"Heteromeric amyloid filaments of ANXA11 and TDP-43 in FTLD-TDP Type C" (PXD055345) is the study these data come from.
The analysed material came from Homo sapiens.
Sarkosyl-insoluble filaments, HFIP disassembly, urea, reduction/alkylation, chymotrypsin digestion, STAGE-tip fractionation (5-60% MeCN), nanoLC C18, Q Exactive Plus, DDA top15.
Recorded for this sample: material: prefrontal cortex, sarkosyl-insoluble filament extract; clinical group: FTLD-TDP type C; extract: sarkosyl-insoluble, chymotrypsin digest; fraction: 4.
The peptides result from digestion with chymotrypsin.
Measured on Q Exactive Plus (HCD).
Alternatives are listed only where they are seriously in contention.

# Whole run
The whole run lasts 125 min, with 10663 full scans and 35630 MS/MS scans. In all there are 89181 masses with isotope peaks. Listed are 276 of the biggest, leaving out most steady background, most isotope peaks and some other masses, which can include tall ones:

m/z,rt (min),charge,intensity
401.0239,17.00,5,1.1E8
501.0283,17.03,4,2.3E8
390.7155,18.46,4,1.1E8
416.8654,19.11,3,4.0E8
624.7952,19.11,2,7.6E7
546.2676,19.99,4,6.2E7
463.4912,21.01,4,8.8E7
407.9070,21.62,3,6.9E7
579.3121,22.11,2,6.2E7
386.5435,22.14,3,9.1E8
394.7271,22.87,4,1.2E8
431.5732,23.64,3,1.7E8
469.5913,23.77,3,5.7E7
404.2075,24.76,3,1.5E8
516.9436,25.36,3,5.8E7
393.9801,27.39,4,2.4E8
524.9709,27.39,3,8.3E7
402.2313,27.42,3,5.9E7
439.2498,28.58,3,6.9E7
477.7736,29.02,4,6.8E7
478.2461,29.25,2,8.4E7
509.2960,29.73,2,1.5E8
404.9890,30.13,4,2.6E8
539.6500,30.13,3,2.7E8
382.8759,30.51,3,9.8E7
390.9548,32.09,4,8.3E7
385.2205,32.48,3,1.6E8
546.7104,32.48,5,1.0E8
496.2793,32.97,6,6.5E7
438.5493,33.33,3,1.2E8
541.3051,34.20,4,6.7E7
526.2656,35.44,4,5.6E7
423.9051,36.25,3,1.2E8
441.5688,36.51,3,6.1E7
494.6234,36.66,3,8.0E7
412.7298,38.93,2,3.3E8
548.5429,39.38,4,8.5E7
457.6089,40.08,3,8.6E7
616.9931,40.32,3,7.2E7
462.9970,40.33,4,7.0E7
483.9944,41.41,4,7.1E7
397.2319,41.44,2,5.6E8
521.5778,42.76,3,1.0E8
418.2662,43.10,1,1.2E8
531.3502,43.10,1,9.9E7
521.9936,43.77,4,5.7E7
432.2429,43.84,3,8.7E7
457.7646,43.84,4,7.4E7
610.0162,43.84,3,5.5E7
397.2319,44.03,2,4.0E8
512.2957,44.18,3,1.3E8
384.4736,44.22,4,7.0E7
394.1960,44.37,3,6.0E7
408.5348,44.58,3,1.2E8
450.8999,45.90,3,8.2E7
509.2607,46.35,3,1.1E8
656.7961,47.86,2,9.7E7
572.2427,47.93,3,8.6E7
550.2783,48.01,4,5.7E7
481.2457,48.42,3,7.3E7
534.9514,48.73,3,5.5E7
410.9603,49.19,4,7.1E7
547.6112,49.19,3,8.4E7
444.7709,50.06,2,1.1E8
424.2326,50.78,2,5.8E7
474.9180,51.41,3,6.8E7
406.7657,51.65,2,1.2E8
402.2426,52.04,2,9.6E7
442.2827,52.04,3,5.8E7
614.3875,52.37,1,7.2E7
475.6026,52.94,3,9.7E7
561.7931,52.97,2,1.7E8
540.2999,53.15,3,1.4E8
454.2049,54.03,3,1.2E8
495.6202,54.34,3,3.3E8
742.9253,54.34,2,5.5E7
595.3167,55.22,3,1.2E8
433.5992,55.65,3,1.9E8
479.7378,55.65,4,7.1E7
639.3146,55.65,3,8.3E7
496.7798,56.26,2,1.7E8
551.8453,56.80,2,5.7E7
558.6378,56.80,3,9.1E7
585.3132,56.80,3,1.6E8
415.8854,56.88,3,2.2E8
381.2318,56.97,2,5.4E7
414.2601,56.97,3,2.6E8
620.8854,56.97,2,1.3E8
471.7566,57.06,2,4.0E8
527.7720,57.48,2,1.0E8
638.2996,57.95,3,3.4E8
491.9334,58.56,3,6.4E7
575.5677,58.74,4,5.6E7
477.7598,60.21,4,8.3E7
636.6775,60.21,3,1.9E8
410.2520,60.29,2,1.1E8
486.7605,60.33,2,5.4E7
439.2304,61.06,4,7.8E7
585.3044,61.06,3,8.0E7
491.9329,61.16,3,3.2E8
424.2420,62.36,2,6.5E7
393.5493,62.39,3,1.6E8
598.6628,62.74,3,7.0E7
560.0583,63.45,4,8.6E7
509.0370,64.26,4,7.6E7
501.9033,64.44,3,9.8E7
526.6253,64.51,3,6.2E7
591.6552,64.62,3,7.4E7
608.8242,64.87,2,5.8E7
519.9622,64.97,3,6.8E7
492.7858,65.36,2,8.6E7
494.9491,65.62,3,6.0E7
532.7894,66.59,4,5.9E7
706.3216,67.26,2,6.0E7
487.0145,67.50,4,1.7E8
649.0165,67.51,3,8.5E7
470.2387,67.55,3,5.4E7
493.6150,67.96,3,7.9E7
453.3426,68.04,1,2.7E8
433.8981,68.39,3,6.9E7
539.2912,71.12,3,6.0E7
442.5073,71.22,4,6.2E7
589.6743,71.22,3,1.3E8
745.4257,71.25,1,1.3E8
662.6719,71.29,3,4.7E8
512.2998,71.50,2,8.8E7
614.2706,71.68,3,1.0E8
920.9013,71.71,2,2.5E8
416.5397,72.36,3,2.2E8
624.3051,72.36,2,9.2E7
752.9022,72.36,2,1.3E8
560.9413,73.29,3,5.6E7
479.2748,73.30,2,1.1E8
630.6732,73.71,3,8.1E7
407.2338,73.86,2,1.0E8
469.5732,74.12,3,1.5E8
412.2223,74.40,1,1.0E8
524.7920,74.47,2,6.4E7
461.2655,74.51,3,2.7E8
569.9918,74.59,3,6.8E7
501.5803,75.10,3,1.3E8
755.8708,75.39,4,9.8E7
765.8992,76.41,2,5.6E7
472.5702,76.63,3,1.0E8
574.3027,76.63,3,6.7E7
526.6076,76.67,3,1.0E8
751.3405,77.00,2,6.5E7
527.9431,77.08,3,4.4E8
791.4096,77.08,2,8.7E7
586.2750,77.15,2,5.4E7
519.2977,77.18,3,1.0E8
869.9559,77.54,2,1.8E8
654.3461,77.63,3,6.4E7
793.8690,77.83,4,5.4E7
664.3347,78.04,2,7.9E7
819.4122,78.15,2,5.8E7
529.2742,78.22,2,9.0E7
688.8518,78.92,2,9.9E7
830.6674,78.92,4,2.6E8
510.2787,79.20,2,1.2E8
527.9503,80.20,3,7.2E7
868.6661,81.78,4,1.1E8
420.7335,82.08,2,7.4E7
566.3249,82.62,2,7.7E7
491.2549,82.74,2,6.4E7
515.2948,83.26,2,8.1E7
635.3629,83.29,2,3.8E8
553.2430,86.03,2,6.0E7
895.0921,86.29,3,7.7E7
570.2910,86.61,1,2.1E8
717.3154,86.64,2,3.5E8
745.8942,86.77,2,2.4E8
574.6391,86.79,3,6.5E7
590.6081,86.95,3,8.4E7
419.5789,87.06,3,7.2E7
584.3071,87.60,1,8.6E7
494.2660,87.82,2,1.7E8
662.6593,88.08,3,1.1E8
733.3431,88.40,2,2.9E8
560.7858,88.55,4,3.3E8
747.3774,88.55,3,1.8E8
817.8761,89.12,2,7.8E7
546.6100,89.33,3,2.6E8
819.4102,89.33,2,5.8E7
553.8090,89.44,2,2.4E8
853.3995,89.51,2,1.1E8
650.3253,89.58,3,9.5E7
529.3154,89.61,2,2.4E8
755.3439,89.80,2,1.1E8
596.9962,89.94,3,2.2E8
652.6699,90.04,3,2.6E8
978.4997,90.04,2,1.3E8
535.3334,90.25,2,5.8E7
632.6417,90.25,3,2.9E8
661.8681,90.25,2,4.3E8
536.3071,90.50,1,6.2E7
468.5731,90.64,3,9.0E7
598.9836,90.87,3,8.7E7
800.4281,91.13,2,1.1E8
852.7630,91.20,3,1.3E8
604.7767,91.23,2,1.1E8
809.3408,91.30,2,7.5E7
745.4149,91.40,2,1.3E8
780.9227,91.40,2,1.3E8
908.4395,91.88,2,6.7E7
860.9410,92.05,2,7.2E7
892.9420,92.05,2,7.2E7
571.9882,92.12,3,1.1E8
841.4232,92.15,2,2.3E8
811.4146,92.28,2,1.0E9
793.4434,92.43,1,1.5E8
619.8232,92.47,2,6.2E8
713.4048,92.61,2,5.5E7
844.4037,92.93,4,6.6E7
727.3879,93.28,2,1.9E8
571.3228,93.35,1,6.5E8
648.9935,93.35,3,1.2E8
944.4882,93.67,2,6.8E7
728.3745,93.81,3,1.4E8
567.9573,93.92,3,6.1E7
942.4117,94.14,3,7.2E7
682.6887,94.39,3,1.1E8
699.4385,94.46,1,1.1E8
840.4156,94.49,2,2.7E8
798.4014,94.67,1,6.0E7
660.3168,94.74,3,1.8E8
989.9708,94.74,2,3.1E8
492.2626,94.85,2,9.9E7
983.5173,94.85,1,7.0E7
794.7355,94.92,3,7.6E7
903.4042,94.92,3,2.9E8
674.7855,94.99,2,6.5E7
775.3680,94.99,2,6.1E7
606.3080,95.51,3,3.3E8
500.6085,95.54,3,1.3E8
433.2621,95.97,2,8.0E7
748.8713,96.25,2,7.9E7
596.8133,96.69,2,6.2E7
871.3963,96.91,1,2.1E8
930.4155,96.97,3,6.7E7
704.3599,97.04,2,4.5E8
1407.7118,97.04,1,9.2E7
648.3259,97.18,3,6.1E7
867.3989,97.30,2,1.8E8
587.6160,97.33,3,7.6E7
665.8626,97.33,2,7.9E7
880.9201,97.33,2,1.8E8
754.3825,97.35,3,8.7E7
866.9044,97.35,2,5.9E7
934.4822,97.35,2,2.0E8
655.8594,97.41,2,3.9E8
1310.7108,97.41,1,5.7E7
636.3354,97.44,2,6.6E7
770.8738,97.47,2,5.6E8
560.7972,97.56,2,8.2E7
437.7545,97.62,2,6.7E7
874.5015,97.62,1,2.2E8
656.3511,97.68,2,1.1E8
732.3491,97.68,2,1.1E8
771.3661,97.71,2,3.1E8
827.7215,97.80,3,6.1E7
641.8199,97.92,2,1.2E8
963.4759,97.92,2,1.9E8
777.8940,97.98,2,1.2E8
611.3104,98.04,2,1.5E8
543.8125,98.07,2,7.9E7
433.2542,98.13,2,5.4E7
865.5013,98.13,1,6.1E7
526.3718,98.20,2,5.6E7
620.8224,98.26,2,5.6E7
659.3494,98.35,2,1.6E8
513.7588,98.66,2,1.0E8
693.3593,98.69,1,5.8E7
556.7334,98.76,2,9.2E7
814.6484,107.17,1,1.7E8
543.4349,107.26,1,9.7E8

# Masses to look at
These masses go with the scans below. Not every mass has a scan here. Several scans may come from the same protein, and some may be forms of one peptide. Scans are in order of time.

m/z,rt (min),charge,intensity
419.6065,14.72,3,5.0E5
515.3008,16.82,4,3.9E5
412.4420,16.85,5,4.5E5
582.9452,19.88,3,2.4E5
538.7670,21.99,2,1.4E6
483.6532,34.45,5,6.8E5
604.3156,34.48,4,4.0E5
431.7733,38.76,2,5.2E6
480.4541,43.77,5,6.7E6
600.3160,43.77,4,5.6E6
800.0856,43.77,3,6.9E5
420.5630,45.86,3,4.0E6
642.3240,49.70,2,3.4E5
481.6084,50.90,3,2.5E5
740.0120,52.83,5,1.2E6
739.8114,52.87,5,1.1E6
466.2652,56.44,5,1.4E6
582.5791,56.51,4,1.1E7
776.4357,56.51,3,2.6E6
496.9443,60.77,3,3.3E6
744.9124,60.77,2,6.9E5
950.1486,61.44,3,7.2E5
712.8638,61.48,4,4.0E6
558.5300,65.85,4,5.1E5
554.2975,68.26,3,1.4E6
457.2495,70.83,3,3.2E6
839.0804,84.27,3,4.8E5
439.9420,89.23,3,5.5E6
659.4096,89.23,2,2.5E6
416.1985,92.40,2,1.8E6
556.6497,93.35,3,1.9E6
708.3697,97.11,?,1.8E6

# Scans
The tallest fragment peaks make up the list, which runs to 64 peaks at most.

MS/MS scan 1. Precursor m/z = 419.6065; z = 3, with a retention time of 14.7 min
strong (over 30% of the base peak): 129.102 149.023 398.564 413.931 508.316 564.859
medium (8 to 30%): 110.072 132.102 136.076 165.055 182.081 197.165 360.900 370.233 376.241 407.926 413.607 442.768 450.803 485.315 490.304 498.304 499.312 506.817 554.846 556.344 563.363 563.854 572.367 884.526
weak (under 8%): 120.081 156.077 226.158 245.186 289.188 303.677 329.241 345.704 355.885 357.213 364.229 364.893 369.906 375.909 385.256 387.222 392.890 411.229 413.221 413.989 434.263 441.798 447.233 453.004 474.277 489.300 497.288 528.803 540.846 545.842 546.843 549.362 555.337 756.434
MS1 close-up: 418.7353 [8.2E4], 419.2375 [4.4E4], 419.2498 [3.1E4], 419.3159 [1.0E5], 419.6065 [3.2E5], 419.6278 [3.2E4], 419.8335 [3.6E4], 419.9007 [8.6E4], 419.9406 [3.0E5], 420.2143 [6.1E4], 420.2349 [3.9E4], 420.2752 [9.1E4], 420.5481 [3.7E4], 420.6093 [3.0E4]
Possible sequences:
1) KLDKDRKKIL - 99%
Protein: Ribosomal protein uL24-like (RPL26L1, Q9UNX3) (or a close relative)
Ion assignments: {"132.102": "y1", "245.186": "y2", "329.241": "y5^2", "357.213": "b3", "413.607": "precursor-H2O^3", "413.931": "precursor-NH3^3", "441.798": "y7-H2O^2", "442.768": "b7^2", "450.803": "y7^2", "498.304": "b8-NH3^2", "499.312": "y8-H2O^2", "506.817": "b8^2", "508.316": "y8^2", "554.846": "b9-NH3^2", "556.344": "y9-NH3^2", "563.363": "b9^2", "564.859": "y9^2", "756.434": "b6", "884.526": "b7"}

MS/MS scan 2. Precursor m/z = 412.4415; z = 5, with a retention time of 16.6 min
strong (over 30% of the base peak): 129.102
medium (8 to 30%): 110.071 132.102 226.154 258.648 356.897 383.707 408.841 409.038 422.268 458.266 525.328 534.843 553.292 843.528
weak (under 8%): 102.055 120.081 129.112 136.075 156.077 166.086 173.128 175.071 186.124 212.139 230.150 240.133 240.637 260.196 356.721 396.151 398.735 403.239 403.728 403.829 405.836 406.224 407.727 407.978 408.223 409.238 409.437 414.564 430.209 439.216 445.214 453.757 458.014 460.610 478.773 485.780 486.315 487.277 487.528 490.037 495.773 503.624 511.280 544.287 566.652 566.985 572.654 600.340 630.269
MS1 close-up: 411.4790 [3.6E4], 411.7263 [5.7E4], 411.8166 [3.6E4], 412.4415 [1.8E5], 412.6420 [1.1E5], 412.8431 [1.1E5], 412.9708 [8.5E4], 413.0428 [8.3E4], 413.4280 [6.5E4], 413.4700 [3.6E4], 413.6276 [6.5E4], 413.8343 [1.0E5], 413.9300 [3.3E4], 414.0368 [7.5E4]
Possible sequences:
1) TKSSKEESLPKPKEKTKL - 90%
Protein: MICOS complex subunit MIC27 (APOOL, Q6UXV4)
Ion assignments: {"102.055": "E immonium", "132.102": "y1", "212.139": "b2-H2O", "230.150": "b2", "260.196": "y2", "356.897": "y9^3", "408.841": "precursor-H2O^5", "409.038": "precursor-NH3^5", "409.238": "precursor-NH3^5 M+1", "409.437": "precursor-NH3^5 M+2", "422.268": "y7^2", "430.209": "b8-H2O^2", "439.216": "b8^2", "486.315": "y8^2", "534.843": "y9^2", "544.287": "b10^2", "566.652": "b15^3", "566.985": "b15^3 M+1", "600.340": "b16^3", "843.528": "y7"}

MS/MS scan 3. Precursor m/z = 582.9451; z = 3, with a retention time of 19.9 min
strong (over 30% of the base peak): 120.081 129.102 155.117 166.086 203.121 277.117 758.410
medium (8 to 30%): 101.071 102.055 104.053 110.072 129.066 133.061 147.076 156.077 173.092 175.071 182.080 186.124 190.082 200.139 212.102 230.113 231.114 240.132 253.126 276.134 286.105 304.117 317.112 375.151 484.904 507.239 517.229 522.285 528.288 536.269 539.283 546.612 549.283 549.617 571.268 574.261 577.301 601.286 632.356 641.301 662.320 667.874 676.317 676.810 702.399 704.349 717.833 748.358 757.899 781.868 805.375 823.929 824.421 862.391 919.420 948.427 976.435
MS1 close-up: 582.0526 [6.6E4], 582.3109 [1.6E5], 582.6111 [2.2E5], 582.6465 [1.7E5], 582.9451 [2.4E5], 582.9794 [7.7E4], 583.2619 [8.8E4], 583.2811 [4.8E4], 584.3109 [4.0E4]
Possible sequences:
1) SSEAKTKSESTSGATQF isolated at M+1 - 90%
Protein: MICOS complex subunit MIC27 (APOOL, Q6UXV4)
Ion assignments: {"101.071": "Q immonium", "102.055": "E immonium", "120.081": "F immonium", "147.076": "a2", "166.086": "y1", "175.071": "b2", "212.102": "internal-GAT-H2O", "230.113": "internal-GAT", "276.134": "y2-H2O", "277.117": "y2-NH3", "286.105": "b3-H2O", "304.117": "b3", "375.151": "b4", "676.317": "b14^2", "717.833": "b15-H2O^2", "781.868": "b16-H2O^2"}

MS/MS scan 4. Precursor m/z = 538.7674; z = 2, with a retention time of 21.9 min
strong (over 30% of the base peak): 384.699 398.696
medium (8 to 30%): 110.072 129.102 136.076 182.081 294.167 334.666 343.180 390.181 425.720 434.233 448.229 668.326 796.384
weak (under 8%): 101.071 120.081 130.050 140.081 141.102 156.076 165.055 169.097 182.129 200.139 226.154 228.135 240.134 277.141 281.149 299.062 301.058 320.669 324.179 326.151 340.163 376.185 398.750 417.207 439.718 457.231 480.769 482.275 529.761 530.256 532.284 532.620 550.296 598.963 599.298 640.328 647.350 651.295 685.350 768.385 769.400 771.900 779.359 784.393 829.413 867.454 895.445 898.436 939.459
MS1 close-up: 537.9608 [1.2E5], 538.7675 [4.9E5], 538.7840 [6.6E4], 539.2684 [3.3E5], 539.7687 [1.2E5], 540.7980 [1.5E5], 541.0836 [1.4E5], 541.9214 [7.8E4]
Possible sequences: no reliable match

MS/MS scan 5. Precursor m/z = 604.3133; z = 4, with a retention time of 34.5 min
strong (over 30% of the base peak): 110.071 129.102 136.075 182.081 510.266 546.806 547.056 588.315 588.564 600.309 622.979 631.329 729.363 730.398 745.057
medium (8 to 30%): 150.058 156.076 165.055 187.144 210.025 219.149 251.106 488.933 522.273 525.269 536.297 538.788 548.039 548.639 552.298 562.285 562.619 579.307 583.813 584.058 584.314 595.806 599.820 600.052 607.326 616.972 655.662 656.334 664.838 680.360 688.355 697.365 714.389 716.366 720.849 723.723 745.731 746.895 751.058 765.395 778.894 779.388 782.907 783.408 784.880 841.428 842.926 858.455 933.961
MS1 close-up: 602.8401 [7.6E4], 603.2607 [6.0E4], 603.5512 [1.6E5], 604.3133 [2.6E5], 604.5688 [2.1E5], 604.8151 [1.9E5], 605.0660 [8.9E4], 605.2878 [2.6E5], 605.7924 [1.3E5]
Possible sequences:
1) NVRSM(ox)PIRKDDEVQVVRGHY - 90%
Protein: Ribosomal protein uL24-like (RPL26L1, Q9UNX3) (or a close relative)
Ion assignments: {"110.071": "H immonium", "136.075": "Y immonium", "182.081": "y1", "562.285": "b14^3", "562.619": "b14^3 M+1", "588.315": "precursor-CH4SO^4", "588.564": "precursor-CH4SO^4 M+1", "600.052": "precursor-NH3^4", "600.309": "precursor-NH3^4 M+1", "607.326": "b10^2", "631.329": "y5", "664.838": "b11^2", "680.360": "b17^3", "720.849": "b12-NH3^2", "729.363": "b12^2", "730.398": "y6", "745.057": "b19^3", "778.894": "b13^2", "841.428": "y7-NH3", "842.926": "b14^2", "858.455": "y7"}

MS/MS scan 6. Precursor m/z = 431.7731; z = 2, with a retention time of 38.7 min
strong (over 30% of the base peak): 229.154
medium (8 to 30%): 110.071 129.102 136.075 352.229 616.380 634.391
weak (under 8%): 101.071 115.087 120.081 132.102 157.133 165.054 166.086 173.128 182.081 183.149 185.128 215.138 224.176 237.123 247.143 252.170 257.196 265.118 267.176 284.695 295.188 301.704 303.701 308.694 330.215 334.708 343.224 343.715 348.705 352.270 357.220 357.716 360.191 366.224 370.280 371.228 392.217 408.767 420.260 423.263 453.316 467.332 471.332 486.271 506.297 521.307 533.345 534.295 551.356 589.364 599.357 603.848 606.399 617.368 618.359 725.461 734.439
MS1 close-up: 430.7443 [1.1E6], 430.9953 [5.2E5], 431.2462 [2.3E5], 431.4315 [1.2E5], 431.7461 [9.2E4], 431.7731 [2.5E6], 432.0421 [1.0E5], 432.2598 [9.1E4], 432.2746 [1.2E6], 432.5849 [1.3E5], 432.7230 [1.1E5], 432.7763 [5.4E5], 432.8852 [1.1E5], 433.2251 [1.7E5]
Possible sequences:
1) KKITYPL - 99%
Protein: MICOS complex subunit MIC27 (APOOL, Q6UXV4)
Ion assignments: {"132.102": "y1", "136.075": "Y immonium", "215.138": "internal-IT", "229.154": "y2", "237.123": "internal-TY-CO", "257.196": "b2", "265.118": "internal-TY", "308.694": "b5-H2O^2", "352.270": "b3-H2O", "357.220": "b6-H2O^2", "357.716": "b6-NH3^2", "366.224": "b6^2", "370.280": "b3", "392.217": "y3", "423.263": "precursor-NH3^2", "453.316": "b4-H2O", "471.332": "b4", "506.297": "internal-KITY", "606.399": "a5", "616.380": "b5-H2O", "617.368": "b5-NH3", "634.391": "b5", "734.439": "y6"}

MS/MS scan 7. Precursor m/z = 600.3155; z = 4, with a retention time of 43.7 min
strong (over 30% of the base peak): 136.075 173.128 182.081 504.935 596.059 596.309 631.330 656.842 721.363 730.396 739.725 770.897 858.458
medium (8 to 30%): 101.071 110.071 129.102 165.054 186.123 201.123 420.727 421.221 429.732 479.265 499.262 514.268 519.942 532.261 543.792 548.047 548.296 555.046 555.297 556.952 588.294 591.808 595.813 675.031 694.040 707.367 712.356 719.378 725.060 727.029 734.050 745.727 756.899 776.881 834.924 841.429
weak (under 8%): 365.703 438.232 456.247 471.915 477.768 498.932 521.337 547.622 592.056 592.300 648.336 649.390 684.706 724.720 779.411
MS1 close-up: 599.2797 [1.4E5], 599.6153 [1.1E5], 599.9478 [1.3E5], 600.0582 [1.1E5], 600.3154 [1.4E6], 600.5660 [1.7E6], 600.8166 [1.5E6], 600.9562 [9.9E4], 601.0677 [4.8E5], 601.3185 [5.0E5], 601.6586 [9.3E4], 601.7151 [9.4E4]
Relative to scan 5, this peptide measures about 15.99 Da lighter. Shared peaks include that scan's y1, y5, y6 and y7. Shifted by that mass, divided by the ion's charge: scan 5's b11^2 to 656.842, b12^2 to 721.363, b13^2 to 770.897, b14^2 to 834.924, b14^3 to 556.952.
Possible sequences:
1) NVRSMPIRKDDEVQVVRGHY - 99%
Protein: Ribosomal protein uL24-like (RPL26L1, Q9UNX3) (or a close relative)
Ion assignments: {"101.071": "Q immonium", "110.071": "H immonium", "136.075": "Y immonium", "182.081": "y1", "186.123": "a2", "365.703": "y6^2", "421.221": "y7-NH3^2", "429.732": "y7^2", "438.232": "b11^3", "456.247": "internal-EVQV", "477.768": "b8^2", "479.265": "y8^2", "514.268": "b13^3", "532.261": "y4", "543.792": "y9^2", "556.952": "b14^3", "588.294": "b5", "592.300": "y10-H2O^2", "595.813": "precursor-H2O^4", "596.059": "precursor-NH3^4", "596.309": "precursor-NH3^4 M+1", "631.330": "y5", "656.842": "b11^2", "675.031": "b17^3", "694.040": "b18^3", "712.356": "b12-H2O^2", "721.363": "b12^2", "730.396": "y6", "739.725": "b19^3", "770.897": "b13^2", "834.924": "b14^2", "841.429": "y7-NH3", "858.458": "y7"}

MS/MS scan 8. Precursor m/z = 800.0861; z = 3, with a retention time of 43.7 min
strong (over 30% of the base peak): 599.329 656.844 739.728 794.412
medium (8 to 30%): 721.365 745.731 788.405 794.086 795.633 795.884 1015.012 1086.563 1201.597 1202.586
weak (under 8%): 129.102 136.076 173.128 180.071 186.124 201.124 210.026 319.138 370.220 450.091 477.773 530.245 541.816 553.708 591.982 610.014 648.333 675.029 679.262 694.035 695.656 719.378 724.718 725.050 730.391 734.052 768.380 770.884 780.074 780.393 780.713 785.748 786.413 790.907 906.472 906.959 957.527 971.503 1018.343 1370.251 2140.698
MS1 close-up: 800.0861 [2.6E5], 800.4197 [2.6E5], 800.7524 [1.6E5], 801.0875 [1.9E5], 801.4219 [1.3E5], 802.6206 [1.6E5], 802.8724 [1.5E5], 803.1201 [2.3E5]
Same neutral mass as scan 7, at another charge and at about the same time. The peaks in common include scan 7's b8^2, b11^2, b12^2 and y6.
Possible sequences:
1) NVRSMPIRKDDEVQVVRGHY - 99%
Protein: Ribosomal protein uL24-like (RPL26L1, Q9UNX3) (or a close relative)
Ion assignments: {"136.076": "Y immonium", "186.124": "a2", "319.138": "y2", "370.220": "b3", "477.773": "b8^2", "541.816": "b9^2", "599.329": "b10^2", "648.333": "b11-NH3^2", "656.844": "b11^2", "721.365": "b12^2", "730.391": "y6", "794.086": "precursor-H2O^3", "794.412": "precursor-NH3^3", "957.527": "y8", "971.503": "y16^2", "1015.012": "y17^2", "1086.563": "y9", "1201.597": "y10"}

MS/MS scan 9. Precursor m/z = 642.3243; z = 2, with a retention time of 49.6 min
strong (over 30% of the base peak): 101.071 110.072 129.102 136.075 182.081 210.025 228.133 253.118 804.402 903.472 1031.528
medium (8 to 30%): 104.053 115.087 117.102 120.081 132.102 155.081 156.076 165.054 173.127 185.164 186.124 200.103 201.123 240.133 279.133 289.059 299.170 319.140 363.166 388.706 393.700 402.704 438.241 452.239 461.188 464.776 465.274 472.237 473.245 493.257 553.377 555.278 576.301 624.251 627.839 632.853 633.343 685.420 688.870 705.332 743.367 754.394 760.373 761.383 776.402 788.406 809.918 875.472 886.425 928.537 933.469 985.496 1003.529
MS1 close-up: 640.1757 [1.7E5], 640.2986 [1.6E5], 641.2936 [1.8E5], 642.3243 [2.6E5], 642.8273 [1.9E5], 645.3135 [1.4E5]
Possible sequences:
1) TTNRMTVVQAY - 99%
Protein: Plasma membrane calcium-transporting ATPase 2 (ATP2B2, Q01814)
Ion assignments: {"101.071": "Q immonium", "104.053": "M immonium", "136.075": "Y immonium", "182.081": "y1", "253.118": "y2", "299.170": "internal-VQA", "363.166": "y3-H2O", "393.700": "b7-H2O^2", "402.704": "b7^2", "452.239": "b8^2", "473.245": "b4", "705.332": "b6", "776.402": "a7", "804.402": "b7", "875.472": "a8", "903.472": "b8", "1003.529": "a9", "1031.528": "b9"}

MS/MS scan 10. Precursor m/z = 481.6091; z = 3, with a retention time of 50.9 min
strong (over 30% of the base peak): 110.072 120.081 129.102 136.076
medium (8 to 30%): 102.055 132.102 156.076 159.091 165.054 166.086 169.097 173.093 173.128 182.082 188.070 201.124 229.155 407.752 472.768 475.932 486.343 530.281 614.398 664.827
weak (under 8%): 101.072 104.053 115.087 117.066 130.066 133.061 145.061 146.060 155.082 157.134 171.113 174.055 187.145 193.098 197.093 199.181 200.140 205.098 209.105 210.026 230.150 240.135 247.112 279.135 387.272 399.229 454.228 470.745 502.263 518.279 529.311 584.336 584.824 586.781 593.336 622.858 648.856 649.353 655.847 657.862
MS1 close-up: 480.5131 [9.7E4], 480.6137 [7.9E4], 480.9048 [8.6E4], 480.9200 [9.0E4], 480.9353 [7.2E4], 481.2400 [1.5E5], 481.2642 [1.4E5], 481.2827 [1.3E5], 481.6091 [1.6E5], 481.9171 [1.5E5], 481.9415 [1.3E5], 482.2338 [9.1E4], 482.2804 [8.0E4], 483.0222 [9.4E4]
Possible sequences:
1) KEQWEKQVRVL - 99%
Protein: Catenin alpha-1 (CTNNA1, P35221)
Ion assignments: {"101.072": "Q immonium", "102.055": "E immonium", "132.102": "y1", "159.091": "W immonium", "230.150": "a2", "240.135": "b2-H2O", "387.272": "y3", "475.932": "precursor-NH3^3", "486.343": "y4", "529.311": "y8^2", "584.336": "y9-H2O^2", "584.824": "y9-NH3^2", "593.336": "y9^2", "614.398": "y5", "648.856": "y10-H2O^2", "649.353": "y10-NH3^2", "657.862": "y10^2"}

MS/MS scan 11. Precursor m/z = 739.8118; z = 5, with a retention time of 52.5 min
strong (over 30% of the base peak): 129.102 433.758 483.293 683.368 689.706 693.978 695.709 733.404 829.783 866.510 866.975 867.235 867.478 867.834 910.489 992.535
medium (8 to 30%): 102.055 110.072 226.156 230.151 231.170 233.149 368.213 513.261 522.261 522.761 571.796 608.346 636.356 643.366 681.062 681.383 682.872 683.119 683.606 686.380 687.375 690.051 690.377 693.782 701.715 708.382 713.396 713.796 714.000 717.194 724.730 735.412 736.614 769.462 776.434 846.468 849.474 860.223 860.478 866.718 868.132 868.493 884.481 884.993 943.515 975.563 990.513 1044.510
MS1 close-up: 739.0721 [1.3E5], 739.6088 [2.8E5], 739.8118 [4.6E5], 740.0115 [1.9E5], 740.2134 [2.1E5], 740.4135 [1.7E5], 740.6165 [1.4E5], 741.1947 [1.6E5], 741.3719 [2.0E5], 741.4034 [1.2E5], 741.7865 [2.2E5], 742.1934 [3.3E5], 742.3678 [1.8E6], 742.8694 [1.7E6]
Possible sequences:
1) TKSSKEESLPKPKEKTKLGSSSEIEVPAKTTHVL isolated at M+1 - 90%
Protein: MICOS complex subunit MIC27 (APOOL, Q6UXV4)
Ion assignments: {"102.055": "E immonium", "110.072": "H immonium", "230.151": "b2", "231.170": "y2", "433.758": "y8^2", "483.293": "y9^2", "693.782": "y32^5", "693.978": "y32^5 M+1", "769.462": "y7", "829.783": "b23^3", "849.474": "b15^2", "866.510": "y8", "867.478": "b24^3", "884.481": "y17^2", "910.489": "b25^3", "943.515": "b26^3", "990.513": "b9"}

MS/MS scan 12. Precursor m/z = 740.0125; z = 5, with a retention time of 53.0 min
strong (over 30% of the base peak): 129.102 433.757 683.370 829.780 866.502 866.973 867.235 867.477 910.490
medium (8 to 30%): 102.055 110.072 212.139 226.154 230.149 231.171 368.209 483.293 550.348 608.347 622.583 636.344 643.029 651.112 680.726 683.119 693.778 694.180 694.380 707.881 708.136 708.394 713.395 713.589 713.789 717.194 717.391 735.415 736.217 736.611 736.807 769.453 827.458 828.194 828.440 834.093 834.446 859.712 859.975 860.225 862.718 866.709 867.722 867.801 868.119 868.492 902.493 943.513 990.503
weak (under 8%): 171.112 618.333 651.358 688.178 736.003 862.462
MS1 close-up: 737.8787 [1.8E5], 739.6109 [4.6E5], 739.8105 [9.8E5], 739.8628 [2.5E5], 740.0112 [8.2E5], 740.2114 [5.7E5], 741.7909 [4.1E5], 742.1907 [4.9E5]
Possible sequences:
1) TKSSKEESLPKPKEKTKLGSSSEIEVPAKTTHVL isolated at M+2 - 90%
Protein: MICOS complex subunit MIC27 (APOOL, Q6UXV4)
Ion assignments: {"102.055": "E immonium", "110.072": "H immonium", "171.112": "internal-LG", "212.139": "b2-H2O", "226.154": "internal-PK", "230.149": "b2", "231.171": "y2", "433.757": "y8^2", "483.293": "y9^2", "636.344": "internal-PAKTTH", "643.029": "b17^3", "680.726": "b18^3", "693.778": "y32^5", "736.003": "precursor-H2O^5", "769.453": "y7", "829.780": "b23^3", "866.502": "y8", "867.477": "b24^3", "910.490": "b25^3", "943.513": "b26^3", "990.503": "b9"}

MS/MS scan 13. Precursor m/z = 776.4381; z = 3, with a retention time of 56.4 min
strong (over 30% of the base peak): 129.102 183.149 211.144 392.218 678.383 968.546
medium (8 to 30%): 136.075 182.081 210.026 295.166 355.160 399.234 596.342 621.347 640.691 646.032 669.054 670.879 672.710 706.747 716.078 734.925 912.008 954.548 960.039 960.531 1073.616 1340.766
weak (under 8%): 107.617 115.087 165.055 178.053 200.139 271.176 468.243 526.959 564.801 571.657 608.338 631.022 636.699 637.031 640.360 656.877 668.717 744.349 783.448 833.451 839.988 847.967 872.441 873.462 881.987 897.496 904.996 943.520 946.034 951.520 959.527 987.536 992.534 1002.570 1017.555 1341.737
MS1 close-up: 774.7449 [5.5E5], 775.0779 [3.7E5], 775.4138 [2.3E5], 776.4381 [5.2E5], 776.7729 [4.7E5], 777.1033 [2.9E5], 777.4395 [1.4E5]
Possible sequences:
1) AAKQEESKKQLVKPEQLPIY - 99%
Protein: MICOS complex subunit MIC27 (APOOL, Q6UXV4)
Ion assignments: {"115.087": "a2", "136.075": "Y immonium", "182.081": "y1", "271.176": "b3", "295.166": "y2", "355.160": "internal-PEQ", "392.218": "y3", "399.234": "b4", "468.243": "internal-PEQL", "564.801": "b10^2", "621.347": "b11^2", "670.879": "b12^2", "678.383": "internal-PEQLPI", "734.925": "b13^2", "744.349": "b7", "783.448": "b14^2", "847.967": "b15^2", "872.441": "b8", "912.008": "b16^2", "959.527": "b17-H2O^2", "960.039": "b17-NH3^2", "968.546": "b17^2", "987.536": "y8", "1073.616": "b19^2", "1340.766": "b12"}

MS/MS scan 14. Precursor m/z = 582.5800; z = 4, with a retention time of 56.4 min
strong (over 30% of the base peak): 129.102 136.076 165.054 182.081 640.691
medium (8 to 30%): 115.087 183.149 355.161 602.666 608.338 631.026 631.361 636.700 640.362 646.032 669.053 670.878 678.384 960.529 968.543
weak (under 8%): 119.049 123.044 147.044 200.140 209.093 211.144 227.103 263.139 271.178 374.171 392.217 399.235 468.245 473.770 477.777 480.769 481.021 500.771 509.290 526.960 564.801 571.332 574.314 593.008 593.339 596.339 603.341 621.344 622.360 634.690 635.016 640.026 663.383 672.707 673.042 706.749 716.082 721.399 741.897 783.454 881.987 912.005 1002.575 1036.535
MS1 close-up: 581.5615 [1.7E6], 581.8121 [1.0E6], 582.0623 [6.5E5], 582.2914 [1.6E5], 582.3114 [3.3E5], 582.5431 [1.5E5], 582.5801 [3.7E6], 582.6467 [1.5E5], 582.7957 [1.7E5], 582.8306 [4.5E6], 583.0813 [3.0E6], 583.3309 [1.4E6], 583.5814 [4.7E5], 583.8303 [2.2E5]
The same neutral mass as scan 13, in a different charge state and at about the same time. Recurring here: scan 13's b10^2, b11^2, b12^2, b14^2, b16^2, b17^2, y1 and y3.
Possible sequences:
1) AAKQEESKKQLVKPEQLPIY - 99%
Protein: MICOS complex subunit MIC27 (APOOL, Q6UXV4)
Ion assignments: {"115.087": "a2", "136.076": "Y immonium", "182.081": "y1", "183.149": "internal-LP-CO", "200.140": "internal-AK", "209.093": "internal-PE-H2O", "211.144": "internal-LP", "227.103": "internal-PE", "271.178": "b3", "355.161": "internal-PEQ", "392.217": "y3", "399.235": "b4", "468.245": "internal-PEQL", "500.771": "b9^2", "564.801": "b10^2", "608.338": "b16^3", "621.344": "b11^2", "646.032": "b17^3", "670.878": "b12^2", "678.384": "b18^3", "716.082": "b19^3", "783.454": "b14^2", "912.005": "b16^2", "968.543": "b17^2"}

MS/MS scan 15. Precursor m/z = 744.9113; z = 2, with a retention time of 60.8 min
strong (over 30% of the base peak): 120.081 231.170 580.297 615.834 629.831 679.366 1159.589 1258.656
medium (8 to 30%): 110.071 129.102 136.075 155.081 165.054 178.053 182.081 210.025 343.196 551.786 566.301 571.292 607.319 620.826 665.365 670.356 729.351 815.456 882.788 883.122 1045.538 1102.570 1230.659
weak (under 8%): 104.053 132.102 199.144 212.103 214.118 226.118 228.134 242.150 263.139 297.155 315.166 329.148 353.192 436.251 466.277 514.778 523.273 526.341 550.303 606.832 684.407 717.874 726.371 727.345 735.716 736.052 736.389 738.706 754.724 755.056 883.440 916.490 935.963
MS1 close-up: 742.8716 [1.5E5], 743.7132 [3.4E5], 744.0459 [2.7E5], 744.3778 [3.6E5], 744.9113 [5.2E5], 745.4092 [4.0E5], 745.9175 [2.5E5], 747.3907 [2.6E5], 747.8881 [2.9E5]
Possible sequences:
1) KRLQSAMTEGGVVL - 99%
Protein: Large ribosomal subunit protein uL18m (MRPL18, Q9H0U6)
Ion assignments: {"104.053": "M immonium", "132.102": "y1", "199.144": "internal-VV", "214.118": "internal-GGV", "231.170": "y2", "242.150": "internal-LQ", "523.273": "b9^2", "526.341": "b4", "551.786": "b10^2", "571.292": "b11-H2O^2", "580.297": "b11^2", "620.826": "b12-H2O^2", "629.831": "b12^2", "670.356": "b13-H2O^2", "679.366": "b13^2", "684.407": "b6", "736.389": "precursor-NH3^2", "815.456": "b7", "916.490": "b8", "1045.538": "b9", "1102.570": "b10", "1159.589": "b11", "1230.659": "a12", "1258.656": "b12"}

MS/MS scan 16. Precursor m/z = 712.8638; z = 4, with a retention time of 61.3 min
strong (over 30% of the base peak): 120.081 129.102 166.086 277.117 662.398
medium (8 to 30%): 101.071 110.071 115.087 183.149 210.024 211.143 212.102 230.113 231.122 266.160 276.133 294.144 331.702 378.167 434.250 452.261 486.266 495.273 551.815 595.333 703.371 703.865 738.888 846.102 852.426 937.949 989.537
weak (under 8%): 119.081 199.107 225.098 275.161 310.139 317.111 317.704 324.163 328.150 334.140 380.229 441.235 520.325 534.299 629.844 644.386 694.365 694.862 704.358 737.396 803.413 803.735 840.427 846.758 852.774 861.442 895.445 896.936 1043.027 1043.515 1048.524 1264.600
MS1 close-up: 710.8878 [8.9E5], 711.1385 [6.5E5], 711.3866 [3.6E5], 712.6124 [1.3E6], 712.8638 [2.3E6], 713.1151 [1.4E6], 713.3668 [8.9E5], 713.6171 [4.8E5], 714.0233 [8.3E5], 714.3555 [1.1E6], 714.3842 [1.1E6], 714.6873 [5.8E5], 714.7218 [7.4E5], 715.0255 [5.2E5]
Possible sequences:
1) KHSVPLPTELSSEAKTKSESTSGATQF isolated at M+1 - 90%
Protein: MICOS complex subunit MIC27 (APOOL, Q6UXV4)
Ion assignments: {"101.071": "Q immonium", "110.071": "H immonium", "120.081": "F immonium", "166.086": "y1", "183.149": "internal-PL-CO", "199.107": "internal-PT", "211.143": "internal-PL", "212.102": "internal-TQ-H2O", "225.098": "internal-HS", "230.113": "internal-TQ", "266.160": "b2", "275.161": "b5^2", "276.133": "y2-H2O", "277.117": "y2-NH3", "294.144": "y2", "310.139": "internal-PTE-H2O", "328.150": "internal-PTE", "331.702": "b6^2", "378.167": "y3-NH3", "380.229": "b7^2", "434.250": "b4-H2O", "441.235": "internal-LPTE", "452.261": "b4", "486.266": "b9-H2O^2", "495.273": "b9^2", "551.815": "b10^2", "595.333": "b11^2", "629.844": "b12-H2O^2", "644.386": "b6-H2O", "662.398": "b6", "694.365": "b13-H2O^2", "694.862": "b13-NH3^2", "703.371": "b13^2", "738.888": "b14^2", "989.537": "b9"}

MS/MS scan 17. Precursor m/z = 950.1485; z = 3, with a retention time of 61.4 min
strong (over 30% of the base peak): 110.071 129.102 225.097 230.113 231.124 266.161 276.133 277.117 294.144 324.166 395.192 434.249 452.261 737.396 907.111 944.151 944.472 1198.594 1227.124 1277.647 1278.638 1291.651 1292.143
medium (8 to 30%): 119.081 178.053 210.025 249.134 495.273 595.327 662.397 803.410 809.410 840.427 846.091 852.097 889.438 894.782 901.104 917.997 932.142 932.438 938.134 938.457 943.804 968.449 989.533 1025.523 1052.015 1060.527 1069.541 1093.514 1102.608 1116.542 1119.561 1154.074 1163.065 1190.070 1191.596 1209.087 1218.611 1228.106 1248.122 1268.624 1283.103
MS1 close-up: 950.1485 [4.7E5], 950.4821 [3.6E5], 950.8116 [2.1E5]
Possible sequences:
1) KHSVPLPTELSSEAKTKSESTSGATQF isolated at M+1 - 90%
Protein: MICOS complex subunit MIC27 (APOOL, Q6UXV4)
Ion assignments: {"110.071": "H immonium", "225.097": "internal-HS", "230.113": "internal-TQ", "249.134": "b2-NH3", "266.161": "b2", "276.133": "y2-H2O", "277.117": "y2-NH3", "294.144": "y2", "324.166": "internal-HSV", "395.192": "y3", "434.249": "b4-H2O", "452.261": "b4", "495.273": "b9^2", "595.327": "b11^2", "662.397": "b6", "907.111": "y26^3", "943.804": "precursor-H2O^3", "944.151": "precursor-NH3^3", "989.533": "b9", "1060.527": "b20-NH3^2", "1093.514": "y21^2", "1102.608": "b10", "1154.074": "b22-H2O^2", "1190.070": "y23-NH3^2", "1191.596": "b23^2", "1198.594": "y23^2", "1218.611": "b24-NH3^2", "1227.124": "b24^2", "1248.122": "y24^2", "1277.647": "b25^2", "1291.651": "y25^2", "1292.143": "y25^2 M+1"}

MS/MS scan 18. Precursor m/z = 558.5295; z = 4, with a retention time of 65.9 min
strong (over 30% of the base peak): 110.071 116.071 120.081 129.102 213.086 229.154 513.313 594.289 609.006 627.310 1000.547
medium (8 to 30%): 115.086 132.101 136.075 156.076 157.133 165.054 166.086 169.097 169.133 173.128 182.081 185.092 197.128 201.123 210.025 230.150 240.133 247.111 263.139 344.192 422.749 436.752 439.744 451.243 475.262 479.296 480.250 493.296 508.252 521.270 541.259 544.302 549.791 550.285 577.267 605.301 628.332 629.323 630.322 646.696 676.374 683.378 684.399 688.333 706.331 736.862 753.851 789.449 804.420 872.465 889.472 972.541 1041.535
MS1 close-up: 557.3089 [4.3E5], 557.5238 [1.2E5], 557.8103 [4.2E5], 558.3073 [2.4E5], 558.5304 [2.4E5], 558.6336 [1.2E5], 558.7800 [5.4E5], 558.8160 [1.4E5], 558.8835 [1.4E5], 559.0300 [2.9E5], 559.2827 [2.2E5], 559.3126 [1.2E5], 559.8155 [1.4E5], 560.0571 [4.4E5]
Possible sequences:
1) VGDVHYKEIPDPSSINTKTM - 90%
Protein: Plasma membrane calcium-transporting ATPase 2 (ATP2B2, Q01814)
Ion assignments: {"110.071": "H immonium", "129.102": "a2", "136.075": "Y immonium", "344.192": "internal-NTK", "480.250": "y4", "508.252": "b5", "521.270": "b9^2", "577.267": "y5-NH3", "594.289": "y5", "627.310": "b11^2", "1041.535": "b9"}

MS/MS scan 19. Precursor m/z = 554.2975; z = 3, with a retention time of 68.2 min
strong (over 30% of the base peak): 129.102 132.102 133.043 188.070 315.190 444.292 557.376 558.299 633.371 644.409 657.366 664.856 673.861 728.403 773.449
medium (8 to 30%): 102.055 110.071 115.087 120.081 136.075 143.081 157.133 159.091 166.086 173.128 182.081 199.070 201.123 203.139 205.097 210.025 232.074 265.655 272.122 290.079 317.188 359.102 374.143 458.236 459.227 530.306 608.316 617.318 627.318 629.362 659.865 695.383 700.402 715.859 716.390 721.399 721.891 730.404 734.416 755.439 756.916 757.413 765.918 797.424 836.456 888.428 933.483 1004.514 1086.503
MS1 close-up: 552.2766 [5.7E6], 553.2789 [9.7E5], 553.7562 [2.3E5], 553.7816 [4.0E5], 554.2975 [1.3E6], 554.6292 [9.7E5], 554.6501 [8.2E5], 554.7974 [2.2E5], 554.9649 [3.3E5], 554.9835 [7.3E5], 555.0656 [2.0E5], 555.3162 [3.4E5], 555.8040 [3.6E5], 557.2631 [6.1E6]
Possible sequences:
1) STRNVVAC(cam)ESIGRVL - 99%
Protein: Large ribosomal subunit protein uL18m (MRPL18, Q9H0U6)
Ion assignments: {"102.055": "E immonium", "132.102": "y1", "133.043": "C(cam) immonium", "173.128": "internal-SI-CO", "201.123": "internal-SI", "232.074": "internal-AC(cam)", "290.079": "internal-C(cam)E", "317.188": "a3", "444.292": "y4", "458.236": "y8-H2O^2", "459.227": "b4", "530.306": "a5", "557.376": "y5", "558.299": "b5", "644.409": "y6", "657.366": "b6", "715.859": "b13^2", "728.403": "b7", "755.439": "y7-H2O", "773.449": "y7", "888.428": "b8", "933.483": "y8", "1004.514": "y9", "1086.503": "b10-H2O"}

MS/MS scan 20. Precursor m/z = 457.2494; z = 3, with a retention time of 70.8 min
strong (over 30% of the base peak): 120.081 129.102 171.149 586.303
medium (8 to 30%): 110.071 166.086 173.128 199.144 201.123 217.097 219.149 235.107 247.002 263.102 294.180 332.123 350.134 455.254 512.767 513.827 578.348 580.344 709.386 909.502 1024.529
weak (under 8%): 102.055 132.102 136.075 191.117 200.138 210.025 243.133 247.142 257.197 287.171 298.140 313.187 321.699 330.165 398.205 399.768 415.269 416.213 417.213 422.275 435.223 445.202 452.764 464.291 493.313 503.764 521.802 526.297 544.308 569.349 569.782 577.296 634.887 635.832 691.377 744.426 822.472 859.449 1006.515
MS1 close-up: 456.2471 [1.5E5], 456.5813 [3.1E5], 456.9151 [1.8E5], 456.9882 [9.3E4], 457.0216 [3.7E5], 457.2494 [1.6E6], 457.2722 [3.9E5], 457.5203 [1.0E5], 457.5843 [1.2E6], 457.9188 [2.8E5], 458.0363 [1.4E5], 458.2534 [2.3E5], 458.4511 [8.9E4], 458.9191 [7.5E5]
Possible sequences:
1) VVFDSIESAKKF - 99%
Protein: Lupus La protein (SSB, P05455)
Ion assignments: {"102.055": "E immonium", "120.081": "F immonium", "166.086": "y1", "171.149": "a2", "173.128": "internal-SI-CO", "199.144": "b2", "200.138": "internal-AK", "201.123": "internal-SI", "219.149": "internal-VF-CO", "235.107": "internal-FD-CO", "243.133": "internal-IE", "247.142": "internal-VF", "257.197": "internal-KK", "263.102": "internal-FD", "287.171": "internal-SAK", "294.180": "y2", "330.165": "internal-SIE", "332.123": "internal-FDS-H2O", "350.134": "internal-FDS", "416.213": "internal-ESAK", "422.275": "y3", "455.254": "y8^2", "493.313": "y4", "503.764": "y9-H2O^2", "512.767": "y9^2", "577.296": "y10-H2O^2", "580.344": "y5", "586.303": "y10^2", "635.832": "y11^2", "691.377": "y6-H2O", "709.386": "y6", "822.472": "y7", "909.502": "y8", "1006.515": "y9-H2O", "1024.529": "y9"}

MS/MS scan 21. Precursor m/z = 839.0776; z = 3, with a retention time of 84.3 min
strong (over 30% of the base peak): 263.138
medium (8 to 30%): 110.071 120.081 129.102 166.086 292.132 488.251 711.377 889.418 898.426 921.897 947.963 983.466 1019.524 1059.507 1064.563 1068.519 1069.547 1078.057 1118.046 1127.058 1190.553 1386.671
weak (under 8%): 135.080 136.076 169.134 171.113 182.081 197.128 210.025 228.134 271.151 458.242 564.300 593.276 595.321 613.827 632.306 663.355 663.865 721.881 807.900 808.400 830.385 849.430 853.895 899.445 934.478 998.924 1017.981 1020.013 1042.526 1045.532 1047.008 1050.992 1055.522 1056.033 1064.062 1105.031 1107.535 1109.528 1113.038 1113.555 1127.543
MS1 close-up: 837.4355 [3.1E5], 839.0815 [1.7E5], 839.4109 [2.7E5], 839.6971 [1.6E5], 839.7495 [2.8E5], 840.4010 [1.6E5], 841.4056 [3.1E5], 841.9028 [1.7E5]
Possible sequences: no peptide assigned

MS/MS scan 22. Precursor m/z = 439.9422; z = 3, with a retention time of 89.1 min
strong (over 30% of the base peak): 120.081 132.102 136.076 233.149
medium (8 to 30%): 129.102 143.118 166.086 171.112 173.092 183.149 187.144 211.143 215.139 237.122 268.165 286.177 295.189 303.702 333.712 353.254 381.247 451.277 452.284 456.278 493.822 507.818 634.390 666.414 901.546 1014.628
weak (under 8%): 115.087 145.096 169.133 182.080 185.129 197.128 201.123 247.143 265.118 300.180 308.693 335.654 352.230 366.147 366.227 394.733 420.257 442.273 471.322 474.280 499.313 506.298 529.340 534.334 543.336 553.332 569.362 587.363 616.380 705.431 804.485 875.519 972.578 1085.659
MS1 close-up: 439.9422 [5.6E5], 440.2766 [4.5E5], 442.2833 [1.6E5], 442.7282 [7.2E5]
Relative to scan 6, the neutral mass is about 455.27 Da heavier. Recurring here: that scan's b4, b5, b6^2 and y1.
Possible sequences:
1) KKITYPLGLATL - 99%
Protein: MICOS complex subunit MIC27 (APOOL, Q6UXV4)
Ion assignments: {"129.102": "b2^2", "132.102": "y1", "136.076": "Y immonium", "143.118": "internal-LG-CO", "145.096": "internal-AT-CO", "171.112": "internal-LG", "173.092": "internal-AT", "183.149": "internal-PL-CO", "185.129": "internal-LA", "211.143": "internal-PL", "215.139": "y2-H2O", "233.149": "y2", "237.122": "internal-TY-CO", "265.118": "internal-TY", "268.165": "internal-PLG", "286.177": "y3-H2O", "308.693": "b5-H2O^2", "353.254": "b3-NH3", "366.227": "b6^2", "381.247": "internal-PLGL", "442.273": "b8-H2O^2", "451.277": "b8^2", "452.284": "internal-PLGLA", "456.278": "y5-H2O", "471.322": "b4", "499.313": "b9-NH3^2", "506.298": "internal-KITY", "507.818": "b9^2", "534.334": "b10-H2O^2", "543.336": "b10^2", "553.332": "internal-PLGLAT", "569.362": "y6-H2O", "616.380": "b5-H2O", "634.390": "b5", "666.414": "y7-H2O", "901.546": "b8", "1014.628": "b9", "1085.659": "b10"}

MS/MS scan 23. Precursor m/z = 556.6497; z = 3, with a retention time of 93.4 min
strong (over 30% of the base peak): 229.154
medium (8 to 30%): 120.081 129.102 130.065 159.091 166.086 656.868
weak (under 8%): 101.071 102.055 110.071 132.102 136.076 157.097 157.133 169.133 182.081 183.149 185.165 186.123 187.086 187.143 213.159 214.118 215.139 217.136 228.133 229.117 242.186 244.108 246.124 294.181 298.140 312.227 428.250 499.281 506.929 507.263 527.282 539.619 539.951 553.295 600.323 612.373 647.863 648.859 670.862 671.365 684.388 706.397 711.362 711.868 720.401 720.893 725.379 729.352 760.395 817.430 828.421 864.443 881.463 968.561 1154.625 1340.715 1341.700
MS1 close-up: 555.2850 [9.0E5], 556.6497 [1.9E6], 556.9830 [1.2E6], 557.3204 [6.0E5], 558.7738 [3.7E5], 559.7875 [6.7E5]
Possible sequences:
1) LKEQIKLDEGWVPL - 99%
Protein: Lupus La protein (SSB, P05455)
Ion assignments: {"101.071": "Q immonium", "102.055": "E immonium", "132.102": "y1", "159.091": "W immonium", "229.154": "y2", "242.186": "b2", "499.281": "b4", "612.373": "b5", "670.862": "b11^2", "671.365": "b11^2 M+1", "720.401": "b12^2", "968.561": "b8", "1154.625": "b10", "1340.715": "b11"}

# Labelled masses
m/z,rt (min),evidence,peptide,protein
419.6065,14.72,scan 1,KLDKDRKKIL,RPL26L1 (or a close relative)
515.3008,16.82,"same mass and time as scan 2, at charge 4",TKSSKEESLPKPKEKTKL,APOOL
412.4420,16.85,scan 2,TKSSKEESLPKPKEKTKL,APOOL
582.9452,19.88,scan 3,SSEAKTKSESTSGATQF isolated at M+1,APOOL
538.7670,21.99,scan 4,unknown,-
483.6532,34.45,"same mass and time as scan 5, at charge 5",NVRSM(ox)PIRKDDEVQVVRGHY,RPL26L1 (or a close relative)
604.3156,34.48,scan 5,NVRSM(ox)PIRKDDEVQVVRGHY,RPL26L1 (or a close relative)
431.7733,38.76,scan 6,KKITYPL,APOOL
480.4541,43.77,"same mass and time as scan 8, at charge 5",NVRSMPIRKDDEVQVVRGHY,RPL26L1 (or a close relative)
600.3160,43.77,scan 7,NVRSMPIRKDDEVQVVRGHY,RPL26L1 (or a close relative)
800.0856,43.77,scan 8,NVRSMPIRKDDEVQVVRGHY,RPL26L1 (or a close relative)
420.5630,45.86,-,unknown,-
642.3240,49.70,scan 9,TTNRMTVVQAY,ATP2B2
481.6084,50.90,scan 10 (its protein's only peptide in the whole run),KEQWEKQVRVL,CTNNA1 (rests on one peptide)
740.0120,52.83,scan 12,TKSSKEESLPKPKEKTKLGSSSEIEVPAKTTHVL isolated at M+2,APOOL
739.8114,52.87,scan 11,TKSSKEESLPKPKEKTKLGSSSEIEVPAKTTHVL isolated at M+1,APOOL
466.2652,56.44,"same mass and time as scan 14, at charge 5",AAKQEESKKQLVKPEQLPIY,APOOL
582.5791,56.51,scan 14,AAKQEESKKQLVKPEQLPIY,APOOL
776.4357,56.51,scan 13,AAKQEESKKQLVKPEQLPIY,APOOL
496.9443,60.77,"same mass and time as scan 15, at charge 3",KRLQSAMTEGGVVL,MRPL18
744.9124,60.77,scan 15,KRLQSAMTEGGVVL,MRPL18
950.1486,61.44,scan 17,KHSVPLPTELSSEAKTKSESTSGATQF isolated at M+1,APOOL
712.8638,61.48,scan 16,KHSVPLPTELSSEAKTKSESTSGATQF isolated at M+1,APOOL
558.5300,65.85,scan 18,VGDVHYKEIPDPSSINTKTM,ATP2B2
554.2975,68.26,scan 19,STRNVVAC(cam)ESIGRVL,MRPL18
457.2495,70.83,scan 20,VVFDSIESAKKF,SSB
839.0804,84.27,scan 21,unknown,-
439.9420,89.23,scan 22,KKITYPLGLATL,APOOL
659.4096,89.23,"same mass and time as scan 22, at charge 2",KKITYPLGLATL,APOOL
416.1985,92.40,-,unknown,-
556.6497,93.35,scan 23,LKEQIKLDEGWVPL,SSB
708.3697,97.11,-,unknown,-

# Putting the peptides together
- Scans 1, 5, 7 and 8: 2 peptides of Ribosomal protein uL24-like (RPL26L1, Q9UNX3). These scans cover residues 43-62 and 110-119 of its 145 residues. Each could also come from a close relative.
- Scans 2, 3, 6, 11, 12, 13, 14, 16, 17 and 22: 7 peptides of MICOS complex subunit MIC27 (APOOL, Q6UXV4). These scans cover residues 25-44, 136-147 and 184-244 of its 268 residues.
- Scans 9 and 18: 2 peptides of Plasma membrane calcium-transporting ATPase 2 (ATP2B2, Q01814). These scans cover residues 505-535 of its 1243 residues.
- Scans 15 and 19: 2 peptides of Large ribosomal subunit protein uL18m (MRPL18, Q9H0U6). These scans cover residues 118-132 and 159-172 of its 180 residues.
- Scans 20 and 23: 2 peptides of Lupus La protein (SSB, P05455). These scans cover residues 36-49 and 156-167 of its 408 residues.